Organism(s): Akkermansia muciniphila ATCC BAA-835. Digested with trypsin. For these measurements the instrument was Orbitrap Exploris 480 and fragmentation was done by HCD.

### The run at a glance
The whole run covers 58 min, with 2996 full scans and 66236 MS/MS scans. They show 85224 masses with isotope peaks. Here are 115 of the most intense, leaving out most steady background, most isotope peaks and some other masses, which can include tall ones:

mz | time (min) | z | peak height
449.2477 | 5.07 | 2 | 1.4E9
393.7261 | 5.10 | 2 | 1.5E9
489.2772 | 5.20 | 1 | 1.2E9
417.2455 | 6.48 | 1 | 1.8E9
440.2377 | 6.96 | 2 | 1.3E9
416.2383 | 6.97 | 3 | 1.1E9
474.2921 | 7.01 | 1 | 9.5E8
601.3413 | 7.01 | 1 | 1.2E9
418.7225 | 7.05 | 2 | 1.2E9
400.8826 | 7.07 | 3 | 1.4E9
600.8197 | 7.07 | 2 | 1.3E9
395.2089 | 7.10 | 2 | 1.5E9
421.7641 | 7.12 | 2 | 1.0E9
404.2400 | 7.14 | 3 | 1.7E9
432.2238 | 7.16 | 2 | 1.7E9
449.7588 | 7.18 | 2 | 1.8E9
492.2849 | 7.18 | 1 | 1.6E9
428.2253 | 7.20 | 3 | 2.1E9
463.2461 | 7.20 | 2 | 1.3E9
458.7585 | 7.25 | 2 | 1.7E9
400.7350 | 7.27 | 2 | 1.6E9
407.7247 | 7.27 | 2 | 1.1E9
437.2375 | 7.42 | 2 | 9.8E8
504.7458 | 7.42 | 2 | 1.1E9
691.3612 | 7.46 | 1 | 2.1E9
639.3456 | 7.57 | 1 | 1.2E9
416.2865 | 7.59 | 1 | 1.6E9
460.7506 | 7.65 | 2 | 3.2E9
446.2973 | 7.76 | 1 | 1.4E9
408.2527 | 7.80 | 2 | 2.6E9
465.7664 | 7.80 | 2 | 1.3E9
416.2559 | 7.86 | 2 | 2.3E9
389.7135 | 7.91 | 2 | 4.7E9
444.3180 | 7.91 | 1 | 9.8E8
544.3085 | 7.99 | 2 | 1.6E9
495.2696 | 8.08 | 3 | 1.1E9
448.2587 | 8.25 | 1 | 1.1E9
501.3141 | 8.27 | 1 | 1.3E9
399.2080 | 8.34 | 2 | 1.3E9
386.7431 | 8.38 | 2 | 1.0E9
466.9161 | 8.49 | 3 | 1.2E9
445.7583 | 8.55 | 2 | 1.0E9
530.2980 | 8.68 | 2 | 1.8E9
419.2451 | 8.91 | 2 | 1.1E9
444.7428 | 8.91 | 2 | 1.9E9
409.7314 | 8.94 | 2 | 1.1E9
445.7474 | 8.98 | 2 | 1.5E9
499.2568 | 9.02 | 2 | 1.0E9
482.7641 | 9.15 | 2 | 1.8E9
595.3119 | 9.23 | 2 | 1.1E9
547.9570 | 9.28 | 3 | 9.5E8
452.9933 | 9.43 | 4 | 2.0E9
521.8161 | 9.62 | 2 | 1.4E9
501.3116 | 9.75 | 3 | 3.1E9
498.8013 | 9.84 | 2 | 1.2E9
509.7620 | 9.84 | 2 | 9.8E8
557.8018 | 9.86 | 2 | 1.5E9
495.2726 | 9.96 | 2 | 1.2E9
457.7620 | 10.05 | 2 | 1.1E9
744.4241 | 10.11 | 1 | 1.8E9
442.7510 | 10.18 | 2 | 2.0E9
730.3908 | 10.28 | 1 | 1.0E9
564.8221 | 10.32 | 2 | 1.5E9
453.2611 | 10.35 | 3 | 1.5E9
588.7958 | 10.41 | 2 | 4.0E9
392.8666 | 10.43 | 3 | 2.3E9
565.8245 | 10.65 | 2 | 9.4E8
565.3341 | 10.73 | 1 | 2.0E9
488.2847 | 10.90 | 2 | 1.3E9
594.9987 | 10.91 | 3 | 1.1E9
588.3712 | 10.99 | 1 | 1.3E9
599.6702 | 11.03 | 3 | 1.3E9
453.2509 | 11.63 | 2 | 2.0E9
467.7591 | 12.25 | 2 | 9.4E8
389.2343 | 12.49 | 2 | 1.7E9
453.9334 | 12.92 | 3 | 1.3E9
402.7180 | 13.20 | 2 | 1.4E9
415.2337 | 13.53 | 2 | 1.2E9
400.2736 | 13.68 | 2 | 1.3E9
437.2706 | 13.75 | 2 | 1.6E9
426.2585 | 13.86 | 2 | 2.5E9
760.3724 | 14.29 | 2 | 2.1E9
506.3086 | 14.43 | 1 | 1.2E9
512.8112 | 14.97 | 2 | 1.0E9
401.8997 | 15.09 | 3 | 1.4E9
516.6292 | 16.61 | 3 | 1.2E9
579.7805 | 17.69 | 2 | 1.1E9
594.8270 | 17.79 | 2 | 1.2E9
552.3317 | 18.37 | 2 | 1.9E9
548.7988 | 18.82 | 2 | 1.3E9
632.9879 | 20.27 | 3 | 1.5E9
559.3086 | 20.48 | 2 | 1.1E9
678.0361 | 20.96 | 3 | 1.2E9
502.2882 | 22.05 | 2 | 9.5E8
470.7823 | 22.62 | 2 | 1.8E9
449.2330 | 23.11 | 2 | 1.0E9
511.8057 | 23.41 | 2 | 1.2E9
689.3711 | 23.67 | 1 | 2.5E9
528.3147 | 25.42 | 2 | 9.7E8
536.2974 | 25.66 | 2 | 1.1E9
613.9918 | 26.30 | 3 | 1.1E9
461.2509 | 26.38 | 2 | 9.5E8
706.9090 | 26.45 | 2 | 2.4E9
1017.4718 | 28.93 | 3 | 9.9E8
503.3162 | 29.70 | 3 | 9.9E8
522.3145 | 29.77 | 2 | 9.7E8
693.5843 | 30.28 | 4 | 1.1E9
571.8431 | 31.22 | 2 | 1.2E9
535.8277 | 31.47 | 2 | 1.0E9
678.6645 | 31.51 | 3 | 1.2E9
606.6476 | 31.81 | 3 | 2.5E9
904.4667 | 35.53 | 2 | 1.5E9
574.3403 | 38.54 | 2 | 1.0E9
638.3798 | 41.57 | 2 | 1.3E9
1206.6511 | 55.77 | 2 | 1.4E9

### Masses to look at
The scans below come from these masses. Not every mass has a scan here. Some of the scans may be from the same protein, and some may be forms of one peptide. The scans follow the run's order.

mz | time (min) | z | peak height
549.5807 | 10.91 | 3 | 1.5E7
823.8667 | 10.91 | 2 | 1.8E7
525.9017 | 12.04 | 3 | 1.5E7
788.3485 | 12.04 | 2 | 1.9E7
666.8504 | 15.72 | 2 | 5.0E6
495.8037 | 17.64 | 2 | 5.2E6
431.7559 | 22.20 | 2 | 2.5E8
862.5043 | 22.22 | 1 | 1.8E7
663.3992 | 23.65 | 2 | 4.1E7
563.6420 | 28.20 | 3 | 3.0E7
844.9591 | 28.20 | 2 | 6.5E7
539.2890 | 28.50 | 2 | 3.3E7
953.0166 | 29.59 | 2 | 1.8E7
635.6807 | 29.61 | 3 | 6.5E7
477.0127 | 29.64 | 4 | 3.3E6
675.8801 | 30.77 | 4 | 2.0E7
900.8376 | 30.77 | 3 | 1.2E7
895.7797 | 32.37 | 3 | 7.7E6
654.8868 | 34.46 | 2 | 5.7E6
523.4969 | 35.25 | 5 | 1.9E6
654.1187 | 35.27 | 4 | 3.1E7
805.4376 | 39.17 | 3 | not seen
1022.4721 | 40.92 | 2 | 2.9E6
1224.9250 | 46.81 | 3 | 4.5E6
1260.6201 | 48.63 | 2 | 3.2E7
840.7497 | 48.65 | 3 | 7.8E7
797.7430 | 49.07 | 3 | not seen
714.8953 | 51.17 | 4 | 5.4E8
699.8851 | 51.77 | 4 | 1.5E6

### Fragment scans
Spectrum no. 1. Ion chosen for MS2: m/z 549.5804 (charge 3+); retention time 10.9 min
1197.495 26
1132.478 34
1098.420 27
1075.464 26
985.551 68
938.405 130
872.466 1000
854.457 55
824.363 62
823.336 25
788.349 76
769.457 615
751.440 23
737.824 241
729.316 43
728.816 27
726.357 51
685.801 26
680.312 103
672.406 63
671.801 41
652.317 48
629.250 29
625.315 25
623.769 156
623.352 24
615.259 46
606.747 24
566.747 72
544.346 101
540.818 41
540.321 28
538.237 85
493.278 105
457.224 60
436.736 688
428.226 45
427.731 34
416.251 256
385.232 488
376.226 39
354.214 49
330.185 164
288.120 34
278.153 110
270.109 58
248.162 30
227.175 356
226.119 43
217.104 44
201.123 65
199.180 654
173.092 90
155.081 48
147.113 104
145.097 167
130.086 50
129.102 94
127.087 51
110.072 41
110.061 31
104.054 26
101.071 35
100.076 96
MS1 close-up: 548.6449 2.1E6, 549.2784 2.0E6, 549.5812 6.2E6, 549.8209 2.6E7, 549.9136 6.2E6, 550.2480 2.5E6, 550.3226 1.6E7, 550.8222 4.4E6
Assignments: 147.113 -> y1, 278.153 -> y2, 652.317 -> y5, 824.363 -> y7, 938.405 -> y8, 1075.464 -> y9, 538.237 -> y9 2+, 1132.478 -> y10, 566.747 -> y10 2+, 623.769 -> y11 2+, 680.312 -> y12 2+, 737.824 -> y13 2+, 788.349 -> y14 2+, 173.092 -> b2, 288.120 -> b3, 129.102 -> y1-H2O, 130.086 -> y1-NH3, 615.259 -> y11-NH3 2+, 671.801 -> y12-NH3 2+, 728.816 -> y13-H2O 2+, 729.316 -> y13-NH3 2+, 155.081 -> b2-H2O, 270.109 -> b3-H2O, 145.097 -> a2, 104.054 -> imm. M, 110.072 -> imm. H
Sequences that fit: {"ATDINGHNGDC(+71.04)TVMK": "70%"}
Protein: Aspartyl protease (Amuc_0473, B2UNU1), if the peptide is right

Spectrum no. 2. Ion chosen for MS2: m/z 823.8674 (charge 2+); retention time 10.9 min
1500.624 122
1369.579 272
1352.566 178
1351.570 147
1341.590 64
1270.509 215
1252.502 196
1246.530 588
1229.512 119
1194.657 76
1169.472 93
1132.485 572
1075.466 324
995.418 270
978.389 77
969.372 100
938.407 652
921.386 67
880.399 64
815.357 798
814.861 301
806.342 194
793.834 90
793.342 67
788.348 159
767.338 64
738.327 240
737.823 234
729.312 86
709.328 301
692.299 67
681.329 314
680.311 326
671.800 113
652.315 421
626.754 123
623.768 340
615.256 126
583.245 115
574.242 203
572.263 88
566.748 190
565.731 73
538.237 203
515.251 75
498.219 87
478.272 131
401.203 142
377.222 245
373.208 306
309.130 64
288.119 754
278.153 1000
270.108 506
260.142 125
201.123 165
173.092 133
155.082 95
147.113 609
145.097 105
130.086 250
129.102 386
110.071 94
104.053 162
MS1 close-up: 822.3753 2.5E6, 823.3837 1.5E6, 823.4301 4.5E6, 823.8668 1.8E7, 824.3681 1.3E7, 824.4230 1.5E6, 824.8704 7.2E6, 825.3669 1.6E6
Assignments: 147.113 -> y1, 278.153 -> y2, 377.222 -> y3, 478.272 -> y4, 652.315 -> y5, 767.338 -> y6, 938.407 -> y8, 1075.466 -> y9, 538.237 -> y9 2+, 1132.485 -> y10, 566.748 -> y10 2+, 1246.530 -> y11, 623.768 -> y11 2+, 680.311 -> y12 2+, 737.823 -> y13 2+, 788.348 -> y14 2+, 173.092 -> b2, 288.119 -> b3, 401.203 -> b4, 515.251 -> b5, 572.263 -> b6, 709.328 -> b7, 880.399 -> b9, 995.418 -> b10, 1169.472 -> b11, 1270.509 -> b12, 1369.579 -> b13, 1500.624 -> b14, 129.102 -> y1-H2O, 130.086 -> y1-NH3, 260.142 -> y2-H2O, 921.386 -> y8-NH3, 1229.512 -> y11-NH3, 615.256 -> y11-NH3 2+, 671.800 -> y12-NH3 2+, 729.312 -> y13-NH3 2+, 155.082 -> b2-H2O, 270.108 -> b3-H2O, 692.299 -> b7-NH3, 806.342 -> b8-NH3, 978.389 -> b10-NH3, 1252.502 -> b12-H2O, 626.754 -> b12-H2O 2+, 1351.570 -> b13-H2O, 145.097 -> a2, 373.208 -> a4, 681.329 -> a7, 1341.590 -> a13, 814.861 -> parent-H2O 2+, 815.357 -> parent-NH3 2+, 201.123 -> internal TV, 309.130 -> internal NGH, 104.053 -> imm. M, 110.071 -> imm. H, 738.327 -> y13 2+ M+1, 1352.566 -> b13-H2O M+1
Sequences that fit: {"ATDINGHNGDC(+71.04)TVMK": "90%"}
Protein: Aspartyl protease (Amuc_0473, B2UNU1)

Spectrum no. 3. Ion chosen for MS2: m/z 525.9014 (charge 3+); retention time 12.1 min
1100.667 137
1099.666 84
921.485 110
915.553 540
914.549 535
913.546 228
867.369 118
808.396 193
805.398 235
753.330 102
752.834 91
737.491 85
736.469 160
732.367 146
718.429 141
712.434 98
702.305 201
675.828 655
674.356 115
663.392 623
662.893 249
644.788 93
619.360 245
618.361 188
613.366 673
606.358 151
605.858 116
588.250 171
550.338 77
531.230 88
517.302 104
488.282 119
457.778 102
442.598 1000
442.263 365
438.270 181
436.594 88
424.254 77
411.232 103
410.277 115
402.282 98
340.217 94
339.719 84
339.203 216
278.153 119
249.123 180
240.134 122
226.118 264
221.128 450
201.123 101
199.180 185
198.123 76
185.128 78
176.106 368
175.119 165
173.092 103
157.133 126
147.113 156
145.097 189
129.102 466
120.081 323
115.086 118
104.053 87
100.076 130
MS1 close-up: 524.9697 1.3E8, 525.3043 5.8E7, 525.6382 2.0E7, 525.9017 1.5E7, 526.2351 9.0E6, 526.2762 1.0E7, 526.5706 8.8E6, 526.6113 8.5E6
Against scan 2, this peptide measures about 71.04 Da lighter. Recurring here: scan 2's b2, y1 and y2. Moved by the same mass, divided by the ion's charge: that scan's y8 to 867.369, y10 2+ to 531.230, y11 2+ to 588.250, y12 2+ to 644.788, y13 2+ to 702.305.
Assignments: 147.113 -> y1, 278.153 -> y2, 753.330 -> y7, 867.369 -> y8, 531.230 -> y10 2+, 588.250 -> y11 2+, 644.788 -> y12 2+, 702.305 -> y13 2+, 752.834 -> y14 2+, 173.092 -> b2, 129.102 -> y1-H2O, 145.097 -> a2, 104.053 -> imm. M
Sequences that fit: {"ATDINGHNGDCTVMK": "90%"}
Protein: Aspartyl protease (Amuc_0473, B2UNU1)

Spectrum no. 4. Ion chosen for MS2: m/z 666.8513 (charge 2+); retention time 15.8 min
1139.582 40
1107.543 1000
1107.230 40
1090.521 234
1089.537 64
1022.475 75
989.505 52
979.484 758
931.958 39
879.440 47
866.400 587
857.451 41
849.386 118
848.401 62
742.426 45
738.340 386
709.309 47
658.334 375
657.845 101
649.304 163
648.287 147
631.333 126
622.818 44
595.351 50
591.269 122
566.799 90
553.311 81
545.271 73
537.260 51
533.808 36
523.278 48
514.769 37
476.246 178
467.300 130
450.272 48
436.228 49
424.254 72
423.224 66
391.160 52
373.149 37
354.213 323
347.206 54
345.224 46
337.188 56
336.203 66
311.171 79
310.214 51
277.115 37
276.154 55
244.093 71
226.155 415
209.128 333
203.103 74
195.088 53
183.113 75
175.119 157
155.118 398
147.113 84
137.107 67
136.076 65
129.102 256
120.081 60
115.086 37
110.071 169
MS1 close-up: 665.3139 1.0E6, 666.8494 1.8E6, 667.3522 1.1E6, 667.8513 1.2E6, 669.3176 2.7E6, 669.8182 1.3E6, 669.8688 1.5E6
Assignments: 175.119 -> y1, 347.206 -> y3, 476.246 -> y4, 591.269 -> y5, 738.340 -> y6, 866.400 -> y7, 979.484 -> y8, 1107.543 -> y9, 226.155 -> b2, 354.213 -> b3, 467.300 -> b4, 595.351 -> b5, 742.426 -> b6, 857.451 -> b7, 1089.537 -> y9-H2O, 1090.521 -> y9-NH3, 545.271 -> y9-H2O 2+, 209.128 -> b2-NH3, 336.203 -> b3-H2O, 337.188 -> b3-NH3, 450.272 -> b4-NH3, 657.845 -> parent-H2O 2+, 658.334 -> parent-NH3 2+, 391.160 -> internal QFD, 120.081 -> imm. F
Sequences that fit: {"(+26.02)-AKQIQFDETAR": "80%"}
Protein: Chaperonin GroEL (groEL, B2UKV8), if the peptide is right

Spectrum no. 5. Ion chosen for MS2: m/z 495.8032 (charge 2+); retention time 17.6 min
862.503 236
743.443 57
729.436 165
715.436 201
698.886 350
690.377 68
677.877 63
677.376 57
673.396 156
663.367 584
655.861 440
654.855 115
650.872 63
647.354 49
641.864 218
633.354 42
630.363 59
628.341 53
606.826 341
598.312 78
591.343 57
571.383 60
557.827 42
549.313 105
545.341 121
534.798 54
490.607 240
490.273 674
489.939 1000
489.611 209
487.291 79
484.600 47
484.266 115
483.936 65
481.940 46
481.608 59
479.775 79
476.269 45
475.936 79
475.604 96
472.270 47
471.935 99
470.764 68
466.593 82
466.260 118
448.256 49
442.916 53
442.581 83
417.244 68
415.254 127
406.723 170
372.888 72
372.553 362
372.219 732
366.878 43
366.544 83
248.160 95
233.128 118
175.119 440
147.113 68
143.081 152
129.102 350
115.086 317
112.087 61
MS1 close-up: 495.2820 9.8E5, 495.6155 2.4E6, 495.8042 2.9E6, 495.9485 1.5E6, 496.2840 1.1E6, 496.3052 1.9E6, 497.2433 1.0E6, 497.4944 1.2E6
Assignments: 147.113 -> y1, 248.160 -> y2, 571.383 -> y5, 715.436 -> y7, 862.503 -> y8, 630.363 -> b6, 743.443 -> b7, 129.102 -> y1-H2O, 487.291 -> parent-NH3 2+
Sequences that fit: {"KFGSPLITK": "99%"}
Protein: Chaperonin GroEL (groEL, B2UKV8)

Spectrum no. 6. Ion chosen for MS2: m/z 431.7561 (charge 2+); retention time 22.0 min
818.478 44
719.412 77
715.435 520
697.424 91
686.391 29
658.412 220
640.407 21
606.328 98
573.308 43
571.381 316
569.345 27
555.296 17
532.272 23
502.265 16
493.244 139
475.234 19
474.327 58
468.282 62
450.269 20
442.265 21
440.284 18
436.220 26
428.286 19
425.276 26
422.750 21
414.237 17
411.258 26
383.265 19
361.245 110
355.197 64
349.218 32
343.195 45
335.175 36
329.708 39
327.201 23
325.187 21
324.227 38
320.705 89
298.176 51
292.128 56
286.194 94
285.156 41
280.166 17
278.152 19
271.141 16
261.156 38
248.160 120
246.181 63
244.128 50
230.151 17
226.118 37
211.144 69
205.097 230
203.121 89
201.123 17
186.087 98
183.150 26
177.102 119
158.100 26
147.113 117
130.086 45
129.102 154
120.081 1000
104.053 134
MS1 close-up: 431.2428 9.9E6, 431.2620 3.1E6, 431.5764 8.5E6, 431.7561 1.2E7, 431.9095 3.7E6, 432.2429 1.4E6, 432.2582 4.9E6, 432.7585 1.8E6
Compared with scan 5, the neutral mass is about 128.09 Da lighter. Recurring here: scan 5's y1, y2, y5 and y7. Moved by the same mass: that scan's b6 to 502.265 (b5 here).
Assignments: 147.113 -> y1, 248.160 -> y2, 361.245 -> y3, 474.327 -> y4, 571.381 -> y5, 286.194 -> y5 2+, 658.412 -> y6, 329.708 -> y6 2+, 715.435 -> y7, 205.097 -> b2, 292.128 -> b3, 502.265 -> b5, 129.102 -> y1-H2O, 130.086 -> y1-NH3, 230.151 -> y2-H2O, 640.407 -> y6-H2O, 320.705 -> y6-H2O 2+, 697.424 -> y7-H2O, 349.218 -> y7-H2O 2+, 177.102 -> a2, 422.750 -> parent-H2O 2+, 183.150 -> internal PL-CO, 211.144 -> internal PL, 280.166 -> internal SPL-H2O, 298.176 -> internal SPL, 324.227 -> internal PLI, 355.197 -> internal GSPL, 411.258 -> internal SPLI, 425.276 -> internal PLIT, 120.081 -> imm. F
Sequences that fit: {"FGSPLITK": "99%"}
Protein: Chaperonin GroEL (groEL, B2UKV8)

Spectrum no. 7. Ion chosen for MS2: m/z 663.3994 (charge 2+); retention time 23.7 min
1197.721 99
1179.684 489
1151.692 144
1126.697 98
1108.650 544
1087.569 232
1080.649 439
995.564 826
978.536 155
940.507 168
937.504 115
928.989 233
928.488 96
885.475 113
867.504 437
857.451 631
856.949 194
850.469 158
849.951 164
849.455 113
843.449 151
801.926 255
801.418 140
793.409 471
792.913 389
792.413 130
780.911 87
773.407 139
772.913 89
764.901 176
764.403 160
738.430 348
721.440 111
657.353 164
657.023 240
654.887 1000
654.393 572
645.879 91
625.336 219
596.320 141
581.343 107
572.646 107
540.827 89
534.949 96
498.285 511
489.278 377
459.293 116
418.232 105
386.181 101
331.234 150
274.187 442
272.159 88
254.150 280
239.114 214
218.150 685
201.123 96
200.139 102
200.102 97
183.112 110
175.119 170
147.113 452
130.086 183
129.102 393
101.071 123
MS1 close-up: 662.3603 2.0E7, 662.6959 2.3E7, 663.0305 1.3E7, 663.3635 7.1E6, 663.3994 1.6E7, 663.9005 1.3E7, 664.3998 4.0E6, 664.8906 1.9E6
Assignments: 147.113 -> y1, 218.150 -> y2, 331.234 -> y3, 459.293 -> y4, 1126.697 -> y10, 1197.721 -> y11, 200.102 -> b2, 867.504 -> b8, 995.564 -> b9, 498.285 -> b9 2+, 1108.650 -> b10, 1179.684 -> b11, 129.102 -> y1-H2O, 130.086 -> y1-NH3, 200.139 -> y2-H2O, 201.123 -> y2-NH3, 721.440 -> b7-NH3, 978.536 -> b9-NH3, 489.278 -> b9-H2O 2+, 581.343 -> b11-H2O 2+, 101.071 -> a1, 1080.649 -> a10, 1151.692 -> a11, 654.393 -> parent-H2O 2+, 654.887 -> parent-NH3 2+
Sequences that fit: {"QALLRGVEQIAK": "99%"}
Protein: Chaperonin GroEL (groEL, B2UKV8)

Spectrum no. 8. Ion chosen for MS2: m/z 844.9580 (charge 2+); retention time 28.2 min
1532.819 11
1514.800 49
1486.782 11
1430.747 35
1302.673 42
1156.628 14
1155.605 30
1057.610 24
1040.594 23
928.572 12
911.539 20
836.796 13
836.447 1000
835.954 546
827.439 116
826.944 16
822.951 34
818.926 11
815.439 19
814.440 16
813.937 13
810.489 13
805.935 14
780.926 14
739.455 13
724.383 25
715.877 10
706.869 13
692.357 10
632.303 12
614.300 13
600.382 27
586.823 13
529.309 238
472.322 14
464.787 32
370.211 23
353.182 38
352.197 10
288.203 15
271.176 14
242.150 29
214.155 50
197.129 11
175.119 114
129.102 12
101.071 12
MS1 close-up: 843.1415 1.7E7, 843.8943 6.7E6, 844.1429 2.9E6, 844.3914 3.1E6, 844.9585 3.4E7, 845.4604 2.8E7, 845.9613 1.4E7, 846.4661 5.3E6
Assignments: 175.119 -> y1, 288.203 -> y2, 472.322 -> y4, 600.382 -> y5, 928.572 -> y8, 464.787 -> y8 2+, 1057.610 -> y9, 529.309 -> y9 2+, 586.823 -> y10 2+, 724.383 -> y12 2+, 780.926 -> y13 2+, 242.150 -> b2, 370.211 -> b3, 632.303 -> b5, 1514.800 -> b13, 271.176 -> y2-NH3, 739.455 -> y6-NH3, 810.489 -> y7-NH3, 911.539 -> y8-NH3, 1155.605 -> y10-NH3, 1302.673 -> y11-NH3, 1430.747 -> y12-NH3, 715.877 -> y12-NH3 2+, 352.197 -> b3-H2O, 353.182 -> b3-NH3, 692.357 -> b12-H2O 2+, 101.071 -> a1, 214.155 -> a2, 835.954 -> parent-H2O 2+, 836.447 -> parent-NH3 2+
Sequences that fit: {"QIQFDETARQALLR": "99%"}
Protein: Chaperonin GroEL (groEL, B2UKV8)

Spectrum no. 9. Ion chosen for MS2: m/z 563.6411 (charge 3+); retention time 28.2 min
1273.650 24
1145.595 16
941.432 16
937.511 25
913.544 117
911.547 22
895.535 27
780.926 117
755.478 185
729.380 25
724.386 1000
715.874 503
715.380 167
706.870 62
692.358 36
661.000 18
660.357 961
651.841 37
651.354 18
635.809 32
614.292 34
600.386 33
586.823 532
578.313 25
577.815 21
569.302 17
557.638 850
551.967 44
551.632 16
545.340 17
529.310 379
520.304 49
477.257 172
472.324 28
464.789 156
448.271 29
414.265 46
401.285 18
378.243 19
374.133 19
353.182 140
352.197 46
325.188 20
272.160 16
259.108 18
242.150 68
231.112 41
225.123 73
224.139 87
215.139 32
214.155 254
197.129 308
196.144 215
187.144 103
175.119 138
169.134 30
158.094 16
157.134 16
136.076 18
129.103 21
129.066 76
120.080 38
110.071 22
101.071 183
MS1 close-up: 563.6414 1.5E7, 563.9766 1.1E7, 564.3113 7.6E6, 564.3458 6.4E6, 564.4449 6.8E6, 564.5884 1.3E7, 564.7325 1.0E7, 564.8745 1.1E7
The same neutral mass as scan 8, at another charge and at about the same time. Shared peaks include that scan's y1, y4, y5, y8 2+, y9 2+, y10 2+, y12 2+ and y13 2+.
Assignments: 175.119 -> y1, 401.285 -> y3, 472.324 -> y4, 600.386 -> y5, 414.265 -> y7 2+, 464.789 -> y8 2+, 529.310 -> y9 2+, 586.823 -> y10 2+, 660.357 -> y11 2+, 724.386 -> y12 2+, 780.926 -> y13 2+, 242.150 -> b2, 158.094 -> y1-NH3, 911.547 -> y8-NH3, 520.304 -> y9-H2O 2+, 577.815 -> y10-H2O 2+, 578.313 -> y10-NH3 2+, 651.354 -> y11-H2O 2+, 651.841 -> y11-NH3 2+, 715.380 -> y12-H2O 2+, 715.874 -> y12-NH3 2+, 224.139 -> b2-H2O, 225.123 -> b2-NH3, 352.197 -> b3-H2O, 353.182 -> b3-NH3, 614.292 -> b5-H2O, 635.809 -> b11-H2O 2+, 692.358 -> b12-H2O 2+, 101.071 -> a1, 214.155 -> a2, 557.638 -> parent-H2O 3+, 120.080 -> imm. F
Sequences that fit: {"QIQFDETARQALLR": "99%"}
Protein: Chaperonin GroEL (groEL, B2UKV8)
Likely interfering peptide: TLGTPIAISVR, charge 2, m/z 564.34; its peaks: 215.139 -> b2, 272.160 -> b3, 545.340 -> y5, 755.478 -> y7, 913.544 -> y9

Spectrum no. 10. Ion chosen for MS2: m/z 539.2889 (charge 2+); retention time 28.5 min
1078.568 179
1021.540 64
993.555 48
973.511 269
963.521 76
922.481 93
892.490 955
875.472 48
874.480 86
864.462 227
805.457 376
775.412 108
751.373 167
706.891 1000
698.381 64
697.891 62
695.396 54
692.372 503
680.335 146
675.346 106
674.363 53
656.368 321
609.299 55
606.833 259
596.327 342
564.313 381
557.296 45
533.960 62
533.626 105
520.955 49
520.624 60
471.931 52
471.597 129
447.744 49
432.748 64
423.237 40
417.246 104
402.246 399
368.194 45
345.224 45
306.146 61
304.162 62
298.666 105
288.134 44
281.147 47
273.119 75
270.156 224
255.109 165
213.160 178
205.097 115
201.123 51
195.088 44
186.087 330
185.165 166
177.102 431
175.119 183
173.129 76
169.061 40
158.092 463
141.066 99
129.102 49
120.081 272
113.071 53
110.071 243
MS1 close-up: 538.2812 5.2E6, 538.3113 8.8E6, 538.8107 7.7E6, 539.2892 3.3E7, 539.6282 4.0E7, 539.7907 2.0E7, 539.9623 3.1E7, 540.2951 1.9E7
Assignments: 175.119 -> y1, 304.162 -> y2, 417.246 -> y3, 564.313 -> y4, 692.372 -> y5, 805.457 -> y6, 892.490 -> y7, 963.521 -> y8, 186.087 -> b2, 273.119 -> b3, 674.363 -> y5-H2O, 675.346 -> y5-NH3, 874.480 -> y7-H2O, 169.061 -> b2-NH3, 255.109 -> b3-H2O, 368.194 -> b4-H2O, 158.092 -> a2, 120.081 -> imm. F
Sequences that fit: {"NASLQFLER": "99%"}
Protein: Aspartyl protease (Amuc_0473, B2UNU1)

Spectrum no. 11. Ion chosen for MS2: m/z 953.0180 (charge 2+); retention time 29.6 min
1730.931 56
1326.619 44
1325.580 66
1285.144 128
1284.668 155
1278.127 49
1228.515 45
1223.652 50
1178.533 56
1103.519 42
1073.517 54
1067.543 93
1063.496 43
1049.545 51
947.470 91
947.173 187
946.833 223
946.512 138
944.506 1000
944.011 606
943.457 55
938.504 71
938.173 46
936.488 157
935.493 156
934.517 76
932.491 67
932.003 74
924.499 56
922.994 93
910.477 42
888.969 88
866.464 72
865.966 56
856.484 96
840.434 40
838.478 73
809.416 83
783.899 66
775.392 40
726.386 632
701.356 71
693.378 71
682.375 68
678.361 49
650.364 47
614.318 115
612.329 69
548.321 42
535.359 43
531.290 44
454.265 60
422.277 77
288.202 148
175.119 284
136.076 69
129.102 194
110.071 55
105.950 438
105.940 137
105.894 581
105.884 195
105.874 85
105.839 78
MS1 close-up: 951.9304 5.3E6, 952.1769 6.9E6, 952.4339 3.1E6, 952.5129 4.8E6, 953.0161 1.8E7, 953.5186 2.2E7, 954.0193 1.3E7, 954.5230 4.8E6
Assignments: 175.119 -> y1, 288.202 -> y2, 1067.543 -> y9, 1223.652 -> y10, 612.329 -> y10 2+, 726.386 -> y12 2+, 783.899 -> y13 2+, 840.434 -> y14 2+, 888.969 -> y15 2+, 454.265 -> b4, 682.375 -> b6, 838.478 -> b7, 809.416 -> b14 2+, 865.966 -> b15 2+, 934.517 -> y8-H2O, 1049.545 -> y9-H2O, 775.392 -> y13-NH3 2+, 935.493 -> b8-H2O, 944.011 -> parent-H2O 2+, 944.506 -> parent-NH3 2+, 136.076 -> imm. Y, 866.464 -> b15 2+ M+1, 936.488 -> b8-H2O M+1
Sequences that fit: {"KPLDVERDPSGIFYIR": "99%"}
Protein: Aspartyl protease (Amuc_0473, B2UNU1)

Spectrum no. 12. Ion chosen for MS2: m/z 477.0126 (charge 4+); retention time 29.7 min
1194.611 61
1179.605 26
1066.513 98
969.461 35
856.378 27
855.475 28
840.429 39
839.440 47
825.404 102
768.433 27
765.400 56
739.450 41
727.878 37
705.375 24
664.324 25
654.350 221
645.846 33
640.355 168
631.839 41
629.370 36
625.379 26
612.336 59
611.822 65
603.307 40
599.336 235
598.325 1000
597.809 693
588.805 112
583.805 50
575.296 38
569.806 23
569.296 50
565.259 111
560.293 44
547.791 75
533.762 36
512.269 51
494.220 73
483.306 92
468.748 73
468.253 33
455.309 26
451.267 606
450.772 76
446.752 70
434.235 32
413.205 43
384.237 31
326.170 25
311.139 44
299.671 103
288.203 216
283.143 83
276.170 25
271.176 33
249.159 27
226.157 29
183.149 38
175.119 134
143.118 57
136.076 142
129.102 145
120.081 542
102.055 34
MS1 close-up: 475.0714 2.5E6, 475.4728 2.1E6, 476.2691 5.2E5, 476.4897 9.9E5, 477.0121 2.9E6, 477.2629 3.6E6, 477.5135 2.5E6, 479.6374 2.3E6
Same neutral mass as scan 11, at another charge and at about the same time. Recurring here: that scan's y1, y2, y10 2+ and y14 2+.
Assignments: 175.119 -> y1, 288.203 -> y2, 451.267 -> y3, 598.325 -> y4, 299.671 -> y4 2+, 768.433 -> y6, 855.475 -> y7, 612.336 -> y10 2+, 840.429 -> y14 2+, 226.157 -> b2, 569.296 -> b10 2+, 1194.611 -> b11, 597.809 -> b11 2+, 654.350 -> b12 2+, 727.878 -> b13 2+, 271.176 -> y2-NH3, 434.235 -> y3-NH3, 468.253 -> b8-H2O 2+, 468.748 -> b8-NH3 2+, 560.293 -> b10-H2O 2+, 588.805 -> b11-H2O 2+, 645.846 -> b12-NH3 2+, 283.143 -> internal FY-CO, 311.139 -> internal FY, 326.170 -> internal PLD, 102.055 -> imm. E, 120.081 -> imm. F, 136.076 -> imm. Y
Sequences that fit: {"KPLDVERDPSGIFYIR": "99%"}
Protein: Aspartyl protease (Amuc_0473, B2UNU1)

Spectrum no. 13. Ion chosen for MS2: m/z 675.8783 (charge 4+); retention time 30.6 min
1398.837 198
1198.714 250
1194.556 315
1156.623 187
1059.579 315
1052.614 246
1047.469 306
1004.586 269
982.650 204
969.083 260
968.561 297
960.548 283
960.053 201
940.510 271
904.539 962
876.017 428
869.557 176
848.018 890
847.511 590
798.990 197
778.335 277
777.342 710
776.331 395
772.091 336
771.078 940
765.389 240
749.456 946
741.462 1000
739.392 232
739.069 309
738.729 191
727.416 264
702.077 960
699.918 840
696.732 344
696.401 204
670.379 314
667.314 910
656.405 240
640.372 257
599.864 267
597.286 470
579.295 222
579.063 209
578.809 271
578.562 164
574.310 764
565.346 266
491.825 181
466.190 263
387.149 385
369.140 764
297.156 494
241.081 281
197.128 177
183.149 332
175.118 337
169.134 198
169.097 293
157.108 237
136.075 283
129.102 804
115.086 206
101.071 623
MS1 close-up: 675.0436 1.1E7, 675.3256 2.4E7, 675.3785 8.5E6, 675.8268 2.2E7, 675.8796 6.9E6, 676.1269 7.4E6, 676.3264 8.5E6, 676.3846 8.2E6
Assignments: 175.118 -> y1, 741.462 -> y6, 869.557 -> y7, 982.650 -> y8, 491.825 -> y8 2+, 1198.714 -> y10, 599.864 -> y10 2+, 656.405 -> y11 2+, 1398.837 -> y12, 699.918 -> y12 2+, 749.456 -> y13 2+, 798.990 -> y14 2+, 847.511 -> y15 2+, 565.346 -> y15 3+, 876.017 -> y16 2+, 904.539 -> y17 2+, 968.561 -> y18 2+, 1052.614 -> y20 2+, 702.077 -> y20 3+, 387.149 -> b3, 597.286 -> b5, 765.389 -> b7, 157.108 -> y1-H2O, 960.053 -> y18-NH3 2+, 241.081 -> b2-H2O, 369.140 -> b3-H2O, 466.190 -> b4-H2O, 169.097 -> internal PA, 169.134 -> internal PV-CO, 197.128 -> internal PV, 297.156 -> internal PAQ, 101.071 -> imm. Q, 848.018 -> y15 2+ M+1, 960.548 -> y18-NH3 2+ M+1
Sequences that fit: {"EEQPLPAQGGPVVSITDLKPVKLER": "99%"}
Protein: Aspartyl protease (Amuc_0473, B2UNU1)

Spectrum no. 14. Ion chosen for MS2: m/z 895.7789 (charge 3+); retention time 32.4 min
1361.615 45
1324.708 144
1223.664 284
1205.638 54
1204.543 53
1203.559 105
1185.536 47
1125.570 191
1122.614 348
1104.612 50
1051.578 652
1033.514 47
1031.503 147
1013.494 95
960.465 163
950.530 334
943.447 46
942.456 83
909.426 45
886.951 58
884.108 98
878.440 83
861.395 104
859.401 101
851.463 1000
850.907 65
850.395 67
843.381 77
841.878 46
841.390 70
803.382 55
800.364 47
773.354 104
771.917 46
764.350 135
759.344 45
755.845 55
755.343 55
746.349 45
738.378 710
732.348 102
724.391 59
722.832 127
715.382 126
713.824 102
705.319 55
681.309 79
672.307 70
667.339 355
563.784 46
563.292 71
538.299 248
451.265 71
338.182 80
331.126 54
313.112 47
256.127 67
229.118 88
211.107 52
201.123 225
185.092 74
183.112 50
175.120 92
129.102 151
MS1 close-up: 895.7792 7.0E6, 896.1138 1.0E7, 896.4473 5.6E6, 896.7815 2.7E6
Assignments: 175.120 -> y1, 338.182 -> y2, 451.265 -> y3, 538.299 -> y4, 667.339 -> y5, 738.378 -> y6, 851.463 -> y7, 950.530 -> y8, 1051.578 -> y9, 1122.614 -> y10, 1223.664 -> y11, 1324.708 -> y12, 229.118 -> b2, 861.395 -> b8, 960.465 -> b9, 1031.503 -> b10, 1203.559 -> b12, 1361.615 -> b14, 681.309 -> b14 2+, 1104.612 -> y10-H2O, 211.107 -> b2-H2O, 843.381 -> b8-H2O, 942.456 -> b9-H2O, 1013.494 -> b10-H2O, 1185.536 -> b12-H2O, 672.307 -> b14-H2O 2+, 722.832 -> b15-H2O 2+, 773.354 -> b16-H2O 2+, 859.401 -> b18-H2O 2+, 909.426 -> b19-NH3 2+, 201.123 -> a2, 313.112 -> internal TND-H2O, 331.126 -> internal TND
Sequences that fit: {"EVSSKTNDVAGDGTTTATVLAESIYR": "99%"}
Protein: Chaperonin GroEL (groEL, B2UKV8)

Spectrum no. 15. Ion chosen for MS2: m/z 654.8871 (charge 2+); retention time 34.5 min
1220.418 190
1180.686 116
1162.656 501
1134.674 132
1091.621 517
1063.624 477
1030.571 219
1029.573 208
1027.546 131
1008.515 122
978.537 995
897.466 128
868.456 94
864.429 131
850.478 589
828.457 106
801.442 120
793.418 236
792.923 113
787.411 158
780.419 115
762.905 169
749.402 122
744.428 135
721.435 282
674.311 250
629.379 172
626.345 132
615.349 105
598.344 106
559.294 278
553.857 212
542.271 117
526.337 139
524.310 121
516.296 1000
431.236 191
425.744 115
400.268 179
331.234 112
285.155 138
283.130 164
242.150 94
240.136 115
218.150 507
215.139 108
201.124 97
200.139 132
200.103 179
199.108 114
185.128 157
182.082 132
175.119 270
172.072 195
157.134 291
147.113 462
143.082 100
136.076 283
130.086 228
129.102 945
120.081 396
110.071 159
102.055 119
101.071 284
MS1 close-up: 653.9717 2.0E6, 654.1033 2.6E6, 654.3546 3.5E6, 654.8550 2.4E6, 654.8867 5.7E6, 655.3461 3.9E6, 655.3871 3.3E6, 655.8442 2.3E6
Against scan 7, the neutral mass is about 17.02 Da lighter. Shared peaks include scan 7's y1, y2 and y3. Moved by the same mass: scan 7's b8 to 850.478, b9 to 978.537, b10 to 1091.621, b11 to 1162.656.
Assignments: 147.113 -> y1, 218.150 -> y2, 331.234 -> y3, 744.428 -> y7, 721.435 -> b7, 850.478 -> b8, 425.744 -> b8 2+, 978.537 -> b9, 1091.621 -> b10, 1162.656 -> b11, 129.102 -> y1-H2O, 130.086 -> y1-NH3, 200.139 -> y2-H2O, 201.124 -> y2-NH3, 1063.624 -> a10, 101.071 -> imm. Q, 102.055 -> imm. E
Sequences that fit: {"(-17.03)-QALLRGVEQIAK": "99%"}
Protein: Chaperonin GroEL (groEL, B2UKV8)
Likely interfering peptide: KGQVLFQIDPRPFQATLDQAQGR, charge 4, m/z 654.10; its peaks: 175.119 -> y1, 431.236 -> y4, 526.337 -> b5, 559.294 -> y5, 787.411 -> y7, 1029.573 -> b9

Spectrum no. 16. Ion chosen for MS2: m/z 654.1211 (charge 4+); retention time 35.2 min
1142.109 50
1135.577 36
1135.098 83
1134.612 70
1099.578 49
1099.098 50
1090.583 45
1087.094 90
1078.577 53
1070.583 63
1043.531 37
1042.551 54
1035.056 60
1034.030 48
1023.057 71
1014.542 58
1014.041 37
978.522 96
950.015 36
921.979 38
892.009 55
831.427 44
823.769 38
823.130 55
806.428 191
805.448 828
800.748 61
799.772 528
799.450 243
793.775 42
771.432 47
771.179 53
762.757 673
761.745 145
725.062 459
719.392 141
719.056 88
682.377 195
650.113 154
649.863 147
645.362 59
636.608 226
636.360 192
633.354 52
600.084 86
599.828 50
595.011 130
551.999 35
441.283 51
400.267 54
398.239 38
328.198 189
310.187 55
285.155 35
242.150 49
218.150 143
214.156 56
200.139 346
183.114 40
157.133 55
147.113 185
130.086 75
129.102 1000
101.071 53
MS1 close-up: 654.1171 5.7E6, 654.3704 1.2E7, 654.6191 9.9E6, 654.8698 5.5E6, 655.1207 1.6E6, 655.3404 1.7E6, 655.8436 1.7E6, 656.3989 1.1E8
Relative to scan 7, the neutral mass is about 1287.67 Da heavier. The peaks in common include that scan's y1 and y2. Shifted by that mass, divided by the ion's charge: that scan's b9 2+ to 1142.109 (b20 2+ here).
Assignments: 147.113 -> y1, 218.150 -> y2, 551.999 -> y15 3+, 892.009 -> y16 2+, 595.011 -> y16 3+, 633.354 -> y17 3+, 1023.057 -> y18 2+, 682.377 -> y18 3+, 1087.094 -> y19 2+, 725.062 -> y19 3+, 762.757 -> y20 3+, 805.448 -> y21 3+, 636.360 -> y22 4+, 200.139 -> b2, 328.198 -> b3, 441.283 -> b4, 831.427 -> b7, 719.056 -> b19 3+, 1142.109 -> b20 2+, 761.745 -> b20 3+, 799.450 -> b21 3+, 823.130 -> b22 3+, 129.102 -> y1-H2O, 130.086 -> y1-NH3, 1014.041 -> y18-H2O 2+, 1014.542 -> y18-NH3 2+, 1078.577 -> y19-NH3 2+, 1134.612 -> y20-H2O 2+, 1135.098 -> y20-NH3 2+, 183.114 -> b2-NH3, 310.187 -> b3-H2O, 1043.531 -> b9-H2O, 649.863 -> parent-NH3 4+, 214.156 -> internal QI-CO, 242.150 -> internal QI, 101.071 -> imm. Q, 636.608 -> y22 4+ M+1, 650.113 -> parent-NH3 4+ M+1, 719.392 -> b19 3+ M+1
Sequences that fit: {"AKQIQFDETARQALLRGVEQIAK": "99%"}
Protein: Chaperonin GroEL (groEL, B2UKV8)

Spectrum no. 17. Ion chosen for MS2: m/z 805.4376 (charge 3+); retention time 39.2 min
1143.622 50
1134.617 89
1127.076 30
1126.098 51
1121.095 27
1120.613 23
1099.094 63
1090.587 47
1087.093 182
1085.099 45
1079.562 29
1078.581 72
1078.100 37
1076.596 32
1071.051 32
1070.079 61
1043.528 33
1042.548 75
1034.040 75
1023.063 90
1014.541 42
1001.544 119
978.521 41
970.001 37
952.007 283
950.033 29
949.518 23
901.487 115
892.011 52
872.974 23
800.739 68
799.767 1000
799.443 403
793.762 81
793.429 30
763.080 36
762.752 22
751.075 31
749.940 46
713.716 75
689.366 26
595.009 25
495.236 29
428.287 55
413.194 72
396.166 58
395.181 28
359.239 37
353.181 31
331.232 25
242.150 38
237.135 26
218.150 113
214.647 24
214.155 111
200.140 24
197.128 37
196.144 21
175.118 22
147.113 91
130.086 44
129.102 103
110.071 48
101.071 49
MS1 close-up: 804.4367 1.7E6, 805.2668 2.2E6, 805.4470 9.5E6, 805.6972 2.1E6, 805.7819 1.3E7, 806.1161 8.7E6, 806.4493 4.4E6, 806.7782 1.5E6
Against scan 16, this peptide measures about 199.16 Da lighter. Shared peaks include that scan's y1, y2, y16 2+, y18 2+, y19 2+ and y20 3+. Shifted by that mass, divided by the ion's charge: that scan's b20 2+ to 1042.548 (b18 2+ here).
Assignments: 147.113 -> y1, 218.150 -> y2, 331.232 -> y3, 892.011 -> y16 2+, 949.518 -> y17 2+, 1023.063 -> y18 2+, 1087.093 -> y19 2+, 1143.622 -> y20 2+, 762.752 -> y20 3+, 242.150 -> b2, 978.521 -> b17 2+, 1042.548 -> b18 2+, 1099.094 -> b19 2+, 1134.617 -> b20 2+, 129.102 -> y1-H2O, 130.086 -> y1-NH3, 200.140 -> y2-H2O, 1014.541 -> y18-NH3 2+, 1078.100 -> y19-H2O 2+, 1078.581 -> y19-NH3 2+, 353.181 -> b3-NH3, 970.001 -> b17-NH3 2+, 1034.040 -> b18-NH3 2+, 1090.587 -> b19-NH3 2+, 1126.098 -> b20-NH3 2+, 101.071 -> a1, 214.155 -> a2, 799.443 -> parent-H2O 3+, 799.767 -> parent-NH3 3+, 763.080 -> y20 3+ M+1
Sequences that fit: {"QIQFDETARQALLRGVEQIAK": "90%"}
Protein: Chaperonin GroEL (groEL, B2UKV8)

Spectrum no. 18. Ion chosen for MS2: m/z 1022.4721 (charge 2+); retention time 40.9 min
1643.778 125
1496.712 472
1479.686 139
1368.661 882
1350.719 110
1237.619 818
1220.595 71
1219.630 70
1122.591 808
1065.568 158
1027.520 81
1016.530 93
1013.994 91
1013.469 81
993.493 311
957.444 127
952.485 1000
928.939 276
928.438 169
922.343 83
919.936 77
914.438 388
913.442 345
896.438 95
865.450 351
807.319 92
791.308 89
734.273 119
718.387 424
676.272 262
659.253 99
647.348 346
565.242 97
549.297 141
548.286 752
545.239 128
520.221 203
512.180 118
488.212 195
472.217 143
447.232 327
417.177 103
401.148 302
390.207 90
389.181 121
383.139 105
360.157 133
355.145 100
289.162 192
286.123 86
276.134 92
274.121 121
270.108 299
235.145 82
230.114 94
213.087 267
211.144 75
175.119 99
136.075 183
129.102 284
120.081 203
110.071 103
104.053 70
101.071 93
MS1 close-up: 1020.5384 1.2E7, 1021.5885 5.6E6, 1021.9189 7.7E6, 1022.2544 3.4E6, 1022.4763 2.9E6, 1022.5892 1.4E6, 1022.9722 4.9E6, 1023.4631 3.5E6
Assignments: 175.119 -> y1, 289.162 -> y3, 390.207 -> y4, 447.232 -> y5, 548.286 -> y6, 647.348 -> y7, 718.387 -> y8, 865.450 -> y9, 952.485 -> y10, 1065.568 -> y11, 1122.591 -> y12, 1237.619 -> y13, 1368.661 -> y14, 1496.712 -> y15, 1643.778 -> y16, 928.438 -> y18 2+, 286.123 -> b3, 401.148 -> b4, 676.272 -> b6, 807.319 -> b7, 922.343 -> b8, 1220.595 -> y13-NH3, 1479.686 -> y15-NH3, 919.936 -> y18-NH3 2+, 383.139 -> b4-H2O, 659.253 -> b6-NH3, 1013.469 -> parent-H2O 2+, 213.087 -> internal PD, 270.108 -> internal GPD, 276.134 -> internal FQ, 360.157 -> internal PDF, 417.177 -> internal GPDF, 488.212 -> internal PDFQ, 101.071 -> imm. Q, 104.053 -> imm. M, 120.081 -> imm. F, 928.939 -> y18 2+ M+1
Sequences that fit: {"MGPDFQMDGLSFAVTGTGGR": "99%"}
Protein: Aspartyl protease (Amuc_0473, B2UNU1)

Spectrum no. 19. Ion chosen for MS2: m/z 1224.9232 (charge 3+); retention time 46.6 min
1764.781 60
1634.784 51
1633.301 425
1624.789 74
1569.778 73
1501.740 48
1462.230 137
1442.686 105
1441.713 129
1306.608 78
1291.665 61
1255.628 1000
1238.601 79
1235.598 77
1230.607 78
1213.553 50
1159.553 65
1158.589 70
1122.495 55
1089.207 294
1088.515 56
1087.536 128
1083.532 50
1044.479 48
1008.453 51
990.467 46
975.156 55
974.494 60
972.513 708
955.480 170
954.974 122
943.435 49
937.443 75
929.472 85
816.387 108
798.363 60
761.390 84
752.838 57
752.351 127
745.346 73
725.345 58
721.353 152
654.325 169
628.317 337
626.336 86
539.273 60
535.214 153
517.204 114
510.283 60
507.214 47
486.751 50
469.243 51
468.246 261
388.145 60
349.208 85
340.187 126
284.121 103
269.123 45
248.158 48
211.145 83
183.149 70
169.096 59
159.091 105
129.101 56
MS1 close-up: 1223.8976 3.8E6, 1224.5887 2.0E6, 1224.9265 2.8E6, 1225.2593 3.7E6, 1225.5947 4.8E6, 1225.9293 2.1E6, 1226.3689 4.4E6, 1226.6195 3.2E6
Assignments: 248.158 -> y2, 349.208 -> y3, 972.513 -> y9, 486.751 -> y9 2+, 1087.536 -> y10, 1158.589 -> y11, 1255.628 -> y12, 628.317 -> y12 2+, 1441.713 -> y13, 721.353 -> y13 2+, 1569.778 -> y14, 954.974 -> y17 2+, 388.145 -> b5, 535.214 -> b6, 745.346 -> b8, 816.387 -> b9, 929.472 -> b10, 1044.479 -> b11, 1764.781 -> b19, 129.101 -> y1-H2O, 955.480 -> y9-NH3, 1238.601 -> y12-NH3, 1306.608 -> y25-NH3 2+, 1634.784 -> y31-NH3 2+, 517.204 -> b6-H2O, 798.363 -> b9-H2O, 169.096 -> internal AP, 183.149 -> internal PL-CO, 211.145 -> internal PL, 269.123 -> internal PNG, 284.121 -> internal PAD, 340.187 -> internal PLE, 468.246 -> internal PLEQ, 654.325 -> internal PLEQW, 159.091 -> imm. W
Sequences that fit: {"GGGDTFPLALDSGSSLSMAPLEQWPADPNGNQLTTK": "90%"}
Protein: Aspartyl protease (Amuc_0473, B2UNU1)

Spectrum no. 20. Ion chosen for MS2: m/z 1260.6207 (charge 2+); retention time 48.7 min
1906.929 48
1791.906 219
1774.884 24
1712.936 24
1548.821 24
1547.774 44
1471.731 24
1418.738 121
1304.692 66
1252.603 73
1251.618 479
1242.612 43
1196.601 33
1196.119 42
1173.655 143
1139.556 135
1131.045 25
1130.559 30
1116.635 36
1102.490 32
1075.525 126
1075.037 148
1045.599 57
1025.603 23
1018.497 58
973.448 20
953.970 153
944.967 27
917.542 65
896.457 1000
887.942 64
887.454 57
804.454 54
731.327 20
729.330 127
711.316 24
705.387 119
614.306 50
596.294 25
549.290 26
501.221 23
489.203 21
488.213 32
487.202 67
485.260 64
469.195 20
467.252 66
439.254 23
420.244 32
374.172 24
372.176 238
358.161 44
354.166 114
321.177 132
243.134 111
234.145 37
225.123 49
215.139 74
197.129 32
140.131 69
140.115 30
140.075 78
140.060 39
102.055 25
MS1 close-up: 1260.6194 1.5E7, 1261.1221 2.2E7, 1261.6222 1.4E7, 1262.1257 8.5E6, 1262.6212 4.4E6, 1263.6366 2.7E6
Assignments: 234.145 -> y2, 321.177 -> y3, 420.244 -> y4, 549.290 -> y5, 705.387 -> y6, 804.454 -> y7, 917.542 -> y8, 1045.599 -> y9, 1116.635 -> y10, 1173.655 -> y11, 1304.692 -> y12, 1418.738 -> y13, 1547.774 -> y14, 1791.906 -> y16, 896.457 -> y16 2+, 1906.929 -> y17, 953.970 -> y17 2+, 1018.497 -> y18 2+, 1075.037 -> y19 2+, 1139.556 -> y20 2+, 243.134 -> b2, 372.176 -> b3, 485.260 -> b4, 614.306 -> b5, 729.330 -> b6, 973.448 -> b8, 1102.490 -> b9, 1774.884 -> y16-NH3, 887.454 -> y16-H2O 2+, 887.942 -> y16-NH3 2+, 944.967 -> y17-H2O 2+, 1130.559 -> y20-H2O 2+, 1131.045 -> y20-NH3 2+, 225.123 -> b2-H2O, 354.166 -> b3-H2O, 467.252 -> b4-H2O, 596.294 -> b5-H2O, 711.316 -> b6-H2O, 102.055 -> a1, 215.139 -> a2, 1251.618 -> parent-H2O 2+, 358.161 -> internal LED, 374.172 -> internal PFE, 487.202 -> internal ELED, 488.213 -> internal PFEN
Sequences that fit: {"EIELEDPFENMGAQLVREVSSK": "99%"}
Protein: Chaperonin GroEL (groEL, B2UKV8)

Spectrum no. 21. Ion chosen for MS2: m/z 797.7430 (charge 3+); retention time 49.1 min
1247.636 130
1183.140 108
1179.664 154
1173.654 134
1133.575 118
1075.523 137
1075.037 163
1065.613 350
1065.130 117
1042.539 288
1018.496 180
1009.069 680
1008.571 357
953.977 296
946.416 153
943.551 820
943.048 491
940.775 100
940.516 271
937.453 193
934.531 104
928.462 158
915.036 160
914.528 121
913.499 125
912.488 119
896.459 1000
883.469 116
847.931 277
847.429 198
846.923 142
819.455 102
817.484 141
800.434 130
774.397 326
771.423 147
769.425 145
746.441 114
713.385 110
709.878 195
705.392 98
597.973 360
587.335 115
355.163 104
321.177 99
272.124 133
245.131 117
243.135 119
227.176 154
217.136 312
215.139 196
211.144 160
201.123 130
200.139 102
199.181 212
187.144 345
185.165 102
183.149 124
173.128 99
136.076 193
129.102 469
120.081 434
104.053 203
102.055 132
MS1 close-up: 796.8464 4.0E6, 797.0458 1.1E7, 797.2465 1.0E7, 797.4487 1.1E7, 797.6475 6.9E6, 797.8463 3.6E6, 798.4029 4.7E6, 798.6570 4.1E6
Compared with scan 20, the neutral mass is about 129.02 Da lighter. Shared peaks include that scan's y3, y6, y11, y16 2+, y17 2+, y18 2+ and y19 2+.
Assignments: 321.177 -> y3, 705.392 -> y6, 1173.654 -> y11, 587.335 -> y11 2+, 709.878 -> y13 2+, 774.397 -> y14 2+, 847.931 -> y15 2+, 896.459 -> y16 2+, 953.977 -> y17 2+, 1018.496 -> y18 2+, 1075.037 -> y19 2+, 243.135 -> b2, 129.102 -> y1-H2O, 215.139 -> a2, 102.055 -> imm. E, 104.053 -> imm. M, 120.081 -> imm. F
Sequences that fit: {"IELEDPFENMGAQLVREVSSK": "90%"}
Protein: Chaperonin GroEL (groEL, B2UKV8)

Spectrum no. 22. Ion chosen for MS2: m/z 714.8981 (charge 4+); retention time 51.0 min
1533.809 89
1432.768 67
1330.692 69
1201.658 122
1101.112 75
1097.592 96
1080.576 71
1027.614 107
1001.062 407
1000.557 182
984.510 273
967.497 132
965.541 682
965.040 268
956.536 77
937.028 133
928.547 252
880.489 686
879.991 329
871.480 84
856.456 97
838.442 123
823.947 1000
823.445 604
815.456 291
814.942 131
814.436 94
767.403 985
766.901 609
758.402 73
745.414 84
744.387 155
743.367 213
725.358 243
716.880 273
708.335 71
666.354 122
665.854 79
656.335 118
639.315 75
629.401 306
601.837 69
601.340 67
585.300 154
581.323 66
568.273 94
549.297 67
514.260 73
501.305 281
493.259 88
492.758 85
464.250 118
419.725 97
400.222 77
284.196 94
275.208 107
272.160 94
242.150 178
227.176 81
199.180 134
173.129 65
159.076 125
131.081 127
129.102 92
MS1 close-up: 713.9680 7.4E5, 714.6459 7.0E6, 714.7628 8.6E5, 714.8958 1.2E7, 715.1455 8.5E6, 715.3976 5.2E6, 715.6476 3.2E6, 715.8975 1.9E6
Assignments: 275.208 -> y2, 501.305 -> y4, 1000.557 -> y8, 601.837 -> y10 2+, 666.354 -> y11 2+, 716.880 -> y12 2+, 1533.809 -> y13, 767.403 -> y13 2+, 823.947 -> y14 2+, 880.489 -> y15 2+, 937.028 -> y16 2+, 965.541 -> y17 2+, 1001.062 -> y18 2+, 1101.112 -> y20 2+, 159.076 -> b2, 272.160 -> b3, 400.222 -> b4, 514.260 -> b5, 585.300 -> b6, 656.335 -> b7, 743.367 -> b8, 856.456 -> b9, 984.510 -> b11, 1097.592 -> b12, 129.102 -> y1-H2O, 242.150 -> y4-H2O 2+, 758.402 -> y13-H2O 2+, 814.942 -> y14-H2O 2+, 871.480 -> y15-H2O 2+, 956.536 -> y17-H2O 2+, 568.273 -> b6-NH3, 639.315 -> b7-NH3, 725.358 -> b8-H2O, 838.442 -> b9-H2O, 967.497 -> b11-NH3, 1080.576 -> b12-NH3, 131.081 -> a2, 199.180 -> internal LL-CO, 227.176 -> internal LL, 284.196 -> internal GLL
Sequences that fit: {"SALQNAASIAGLLLTTECVITDK(+42.01)PEKK": "90%"}
Protein: a variant or close relative of Chaperonin GroEL (groEL, B2UKV8)

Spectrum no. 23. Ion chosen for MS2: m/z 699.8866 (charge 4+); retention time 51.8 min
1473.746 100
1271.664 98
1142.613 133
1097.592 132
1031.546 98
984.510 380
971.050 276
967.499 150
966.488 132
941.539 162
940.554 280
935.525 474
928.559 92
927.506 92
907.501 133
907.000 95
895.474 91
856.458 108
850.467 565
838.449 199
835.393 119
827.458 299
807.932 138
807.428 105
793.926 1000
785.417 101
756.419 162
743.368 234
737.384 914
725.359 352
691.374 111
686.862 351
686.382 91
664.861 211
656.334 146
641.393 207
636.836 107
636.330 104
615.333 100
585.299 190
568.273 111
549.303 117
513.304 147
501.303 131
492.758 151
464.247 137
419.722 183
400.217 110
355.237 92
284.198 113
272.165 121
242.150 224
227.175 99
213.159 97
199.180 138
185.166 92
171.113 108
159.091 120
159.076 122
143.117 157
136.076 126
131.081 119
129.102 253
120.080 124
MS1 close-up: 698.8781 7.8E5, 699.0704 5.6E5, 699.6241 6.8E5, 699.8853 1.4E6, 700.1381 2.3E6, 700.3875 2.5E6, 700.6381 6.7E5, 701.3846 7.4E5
Assignments: none
Sequences that fit: unassigned

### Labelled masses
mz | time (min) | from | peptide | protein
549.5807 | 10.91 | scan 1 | ATDINGHNGDC(+71.04)TVMK (uncertain) | Aspartyl protease (B2UNU1), if the peptide is right
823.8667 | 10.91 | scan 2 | ATDINGHNGDC(+71.04)TVMK | Aspartyl protease (B2UNU1)
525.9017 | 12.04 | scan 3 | ATDINGHNGDCTVMK | Aspartyl protease (B2UNU1)
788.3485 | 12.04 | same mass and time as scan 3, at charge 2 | ATDINGHNGDCTVMK | Aspartyl protease (B2UNU1)
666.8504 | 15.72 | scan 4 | (+26.02)-AKQIQFDETAR (uncertain) | groEL, if the peptide is right
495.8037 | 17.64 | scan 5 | KFGSPLITK | groEL
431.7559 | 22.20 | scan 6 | FGSPLITK | groEL
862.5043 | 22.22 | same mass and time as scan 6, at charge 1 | FGSPLITK | groEL
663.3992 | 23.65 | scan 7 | QALLRGVEQIAK | groEL
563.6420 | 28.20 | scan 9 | QIQFDETARQALLR | groEL
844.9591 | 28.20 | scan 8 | QIQFDETARQALLR | groEL
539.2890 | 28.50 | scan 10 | NASLQFLER | Aspartyl protease (B2UNU1)
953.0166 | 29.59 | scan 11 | KPLDVERDPSGIFYIR | Aspartyl protease (B2UNU1)
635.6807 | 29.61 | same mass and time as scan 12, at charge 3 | KPLDVERDPSGIFYIR | Aspartyl protease (B2UNU1)
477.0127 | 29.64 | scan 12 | KPLDVERDPSGIFYIR | Aspartyl protease (B2UNU1)
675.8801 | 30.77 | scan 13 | EEQPLPAQGGPVVSITDLKPVKLER | Aspartyl protease (B2UNU1)
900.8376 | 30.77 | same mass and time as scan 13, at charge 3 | EEQPLPAQGGPVVSITDLKPVKLER | Aspartyl protease (B2UNU1)
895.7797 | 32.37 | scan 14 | EVSSKTNDVAGDGTTTATVLAESIYR | groEL
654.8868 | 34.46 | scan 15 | (-17.03)-QALLRGVEQIAK | groEL
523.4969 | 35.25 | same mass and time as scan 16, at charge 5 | AKQIQFDETARQALLRGVEQIAK | groEL
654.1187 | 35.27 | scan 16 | AKQIQFDETARQALLRGVEQIAK | groEL
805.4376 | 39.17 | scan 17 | QIQFDETARQALLRGVEQIAK | groEL
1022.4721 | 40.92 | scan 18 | MGPDFQMDGLSFAVTGTGGR | Aspartyl protease (B2UNU1)
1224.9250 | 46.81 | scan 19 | GGGDTFPLALDSGSSLSMAPLEQWPADPNGNQLTTK | Aspartyl protease (B2UNU1)
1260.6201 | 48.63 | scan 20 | EIELEDPFENMGAQLVREVSSK | groEL
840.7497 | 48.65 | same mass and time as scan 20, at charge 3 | EIELEDPFENMGAQLVREVSSK | groEL
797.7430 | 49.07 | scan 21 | IELEDPFENMGAQLVREVSSK | groEL
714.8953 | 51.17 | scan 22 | SALQNAASIAGLLLTTECVITDK(+42.01)PEKK | a variant or close relative of groEL
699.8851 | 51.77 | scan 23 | not assigned | -

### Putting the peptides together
- Scans 2, 3, 10, 11, 12, 13, 18 and 19: 6 peptides of Aspartyl protease (Amuc_0473, B2UNU1). These scans cover residues 25-49, 165-173, 181-196, 200-250 and 259-278 of its 323 residues. Scan 1 may belong here too.
- Scans 5, 6, 7, 8, 9, 14, 15, 16, 17, 20, 21 and 22: 10 peptides of Chaperonin GroEL (groEL, B2UKV8) or of its close relatives. Scan 4 may belong here too.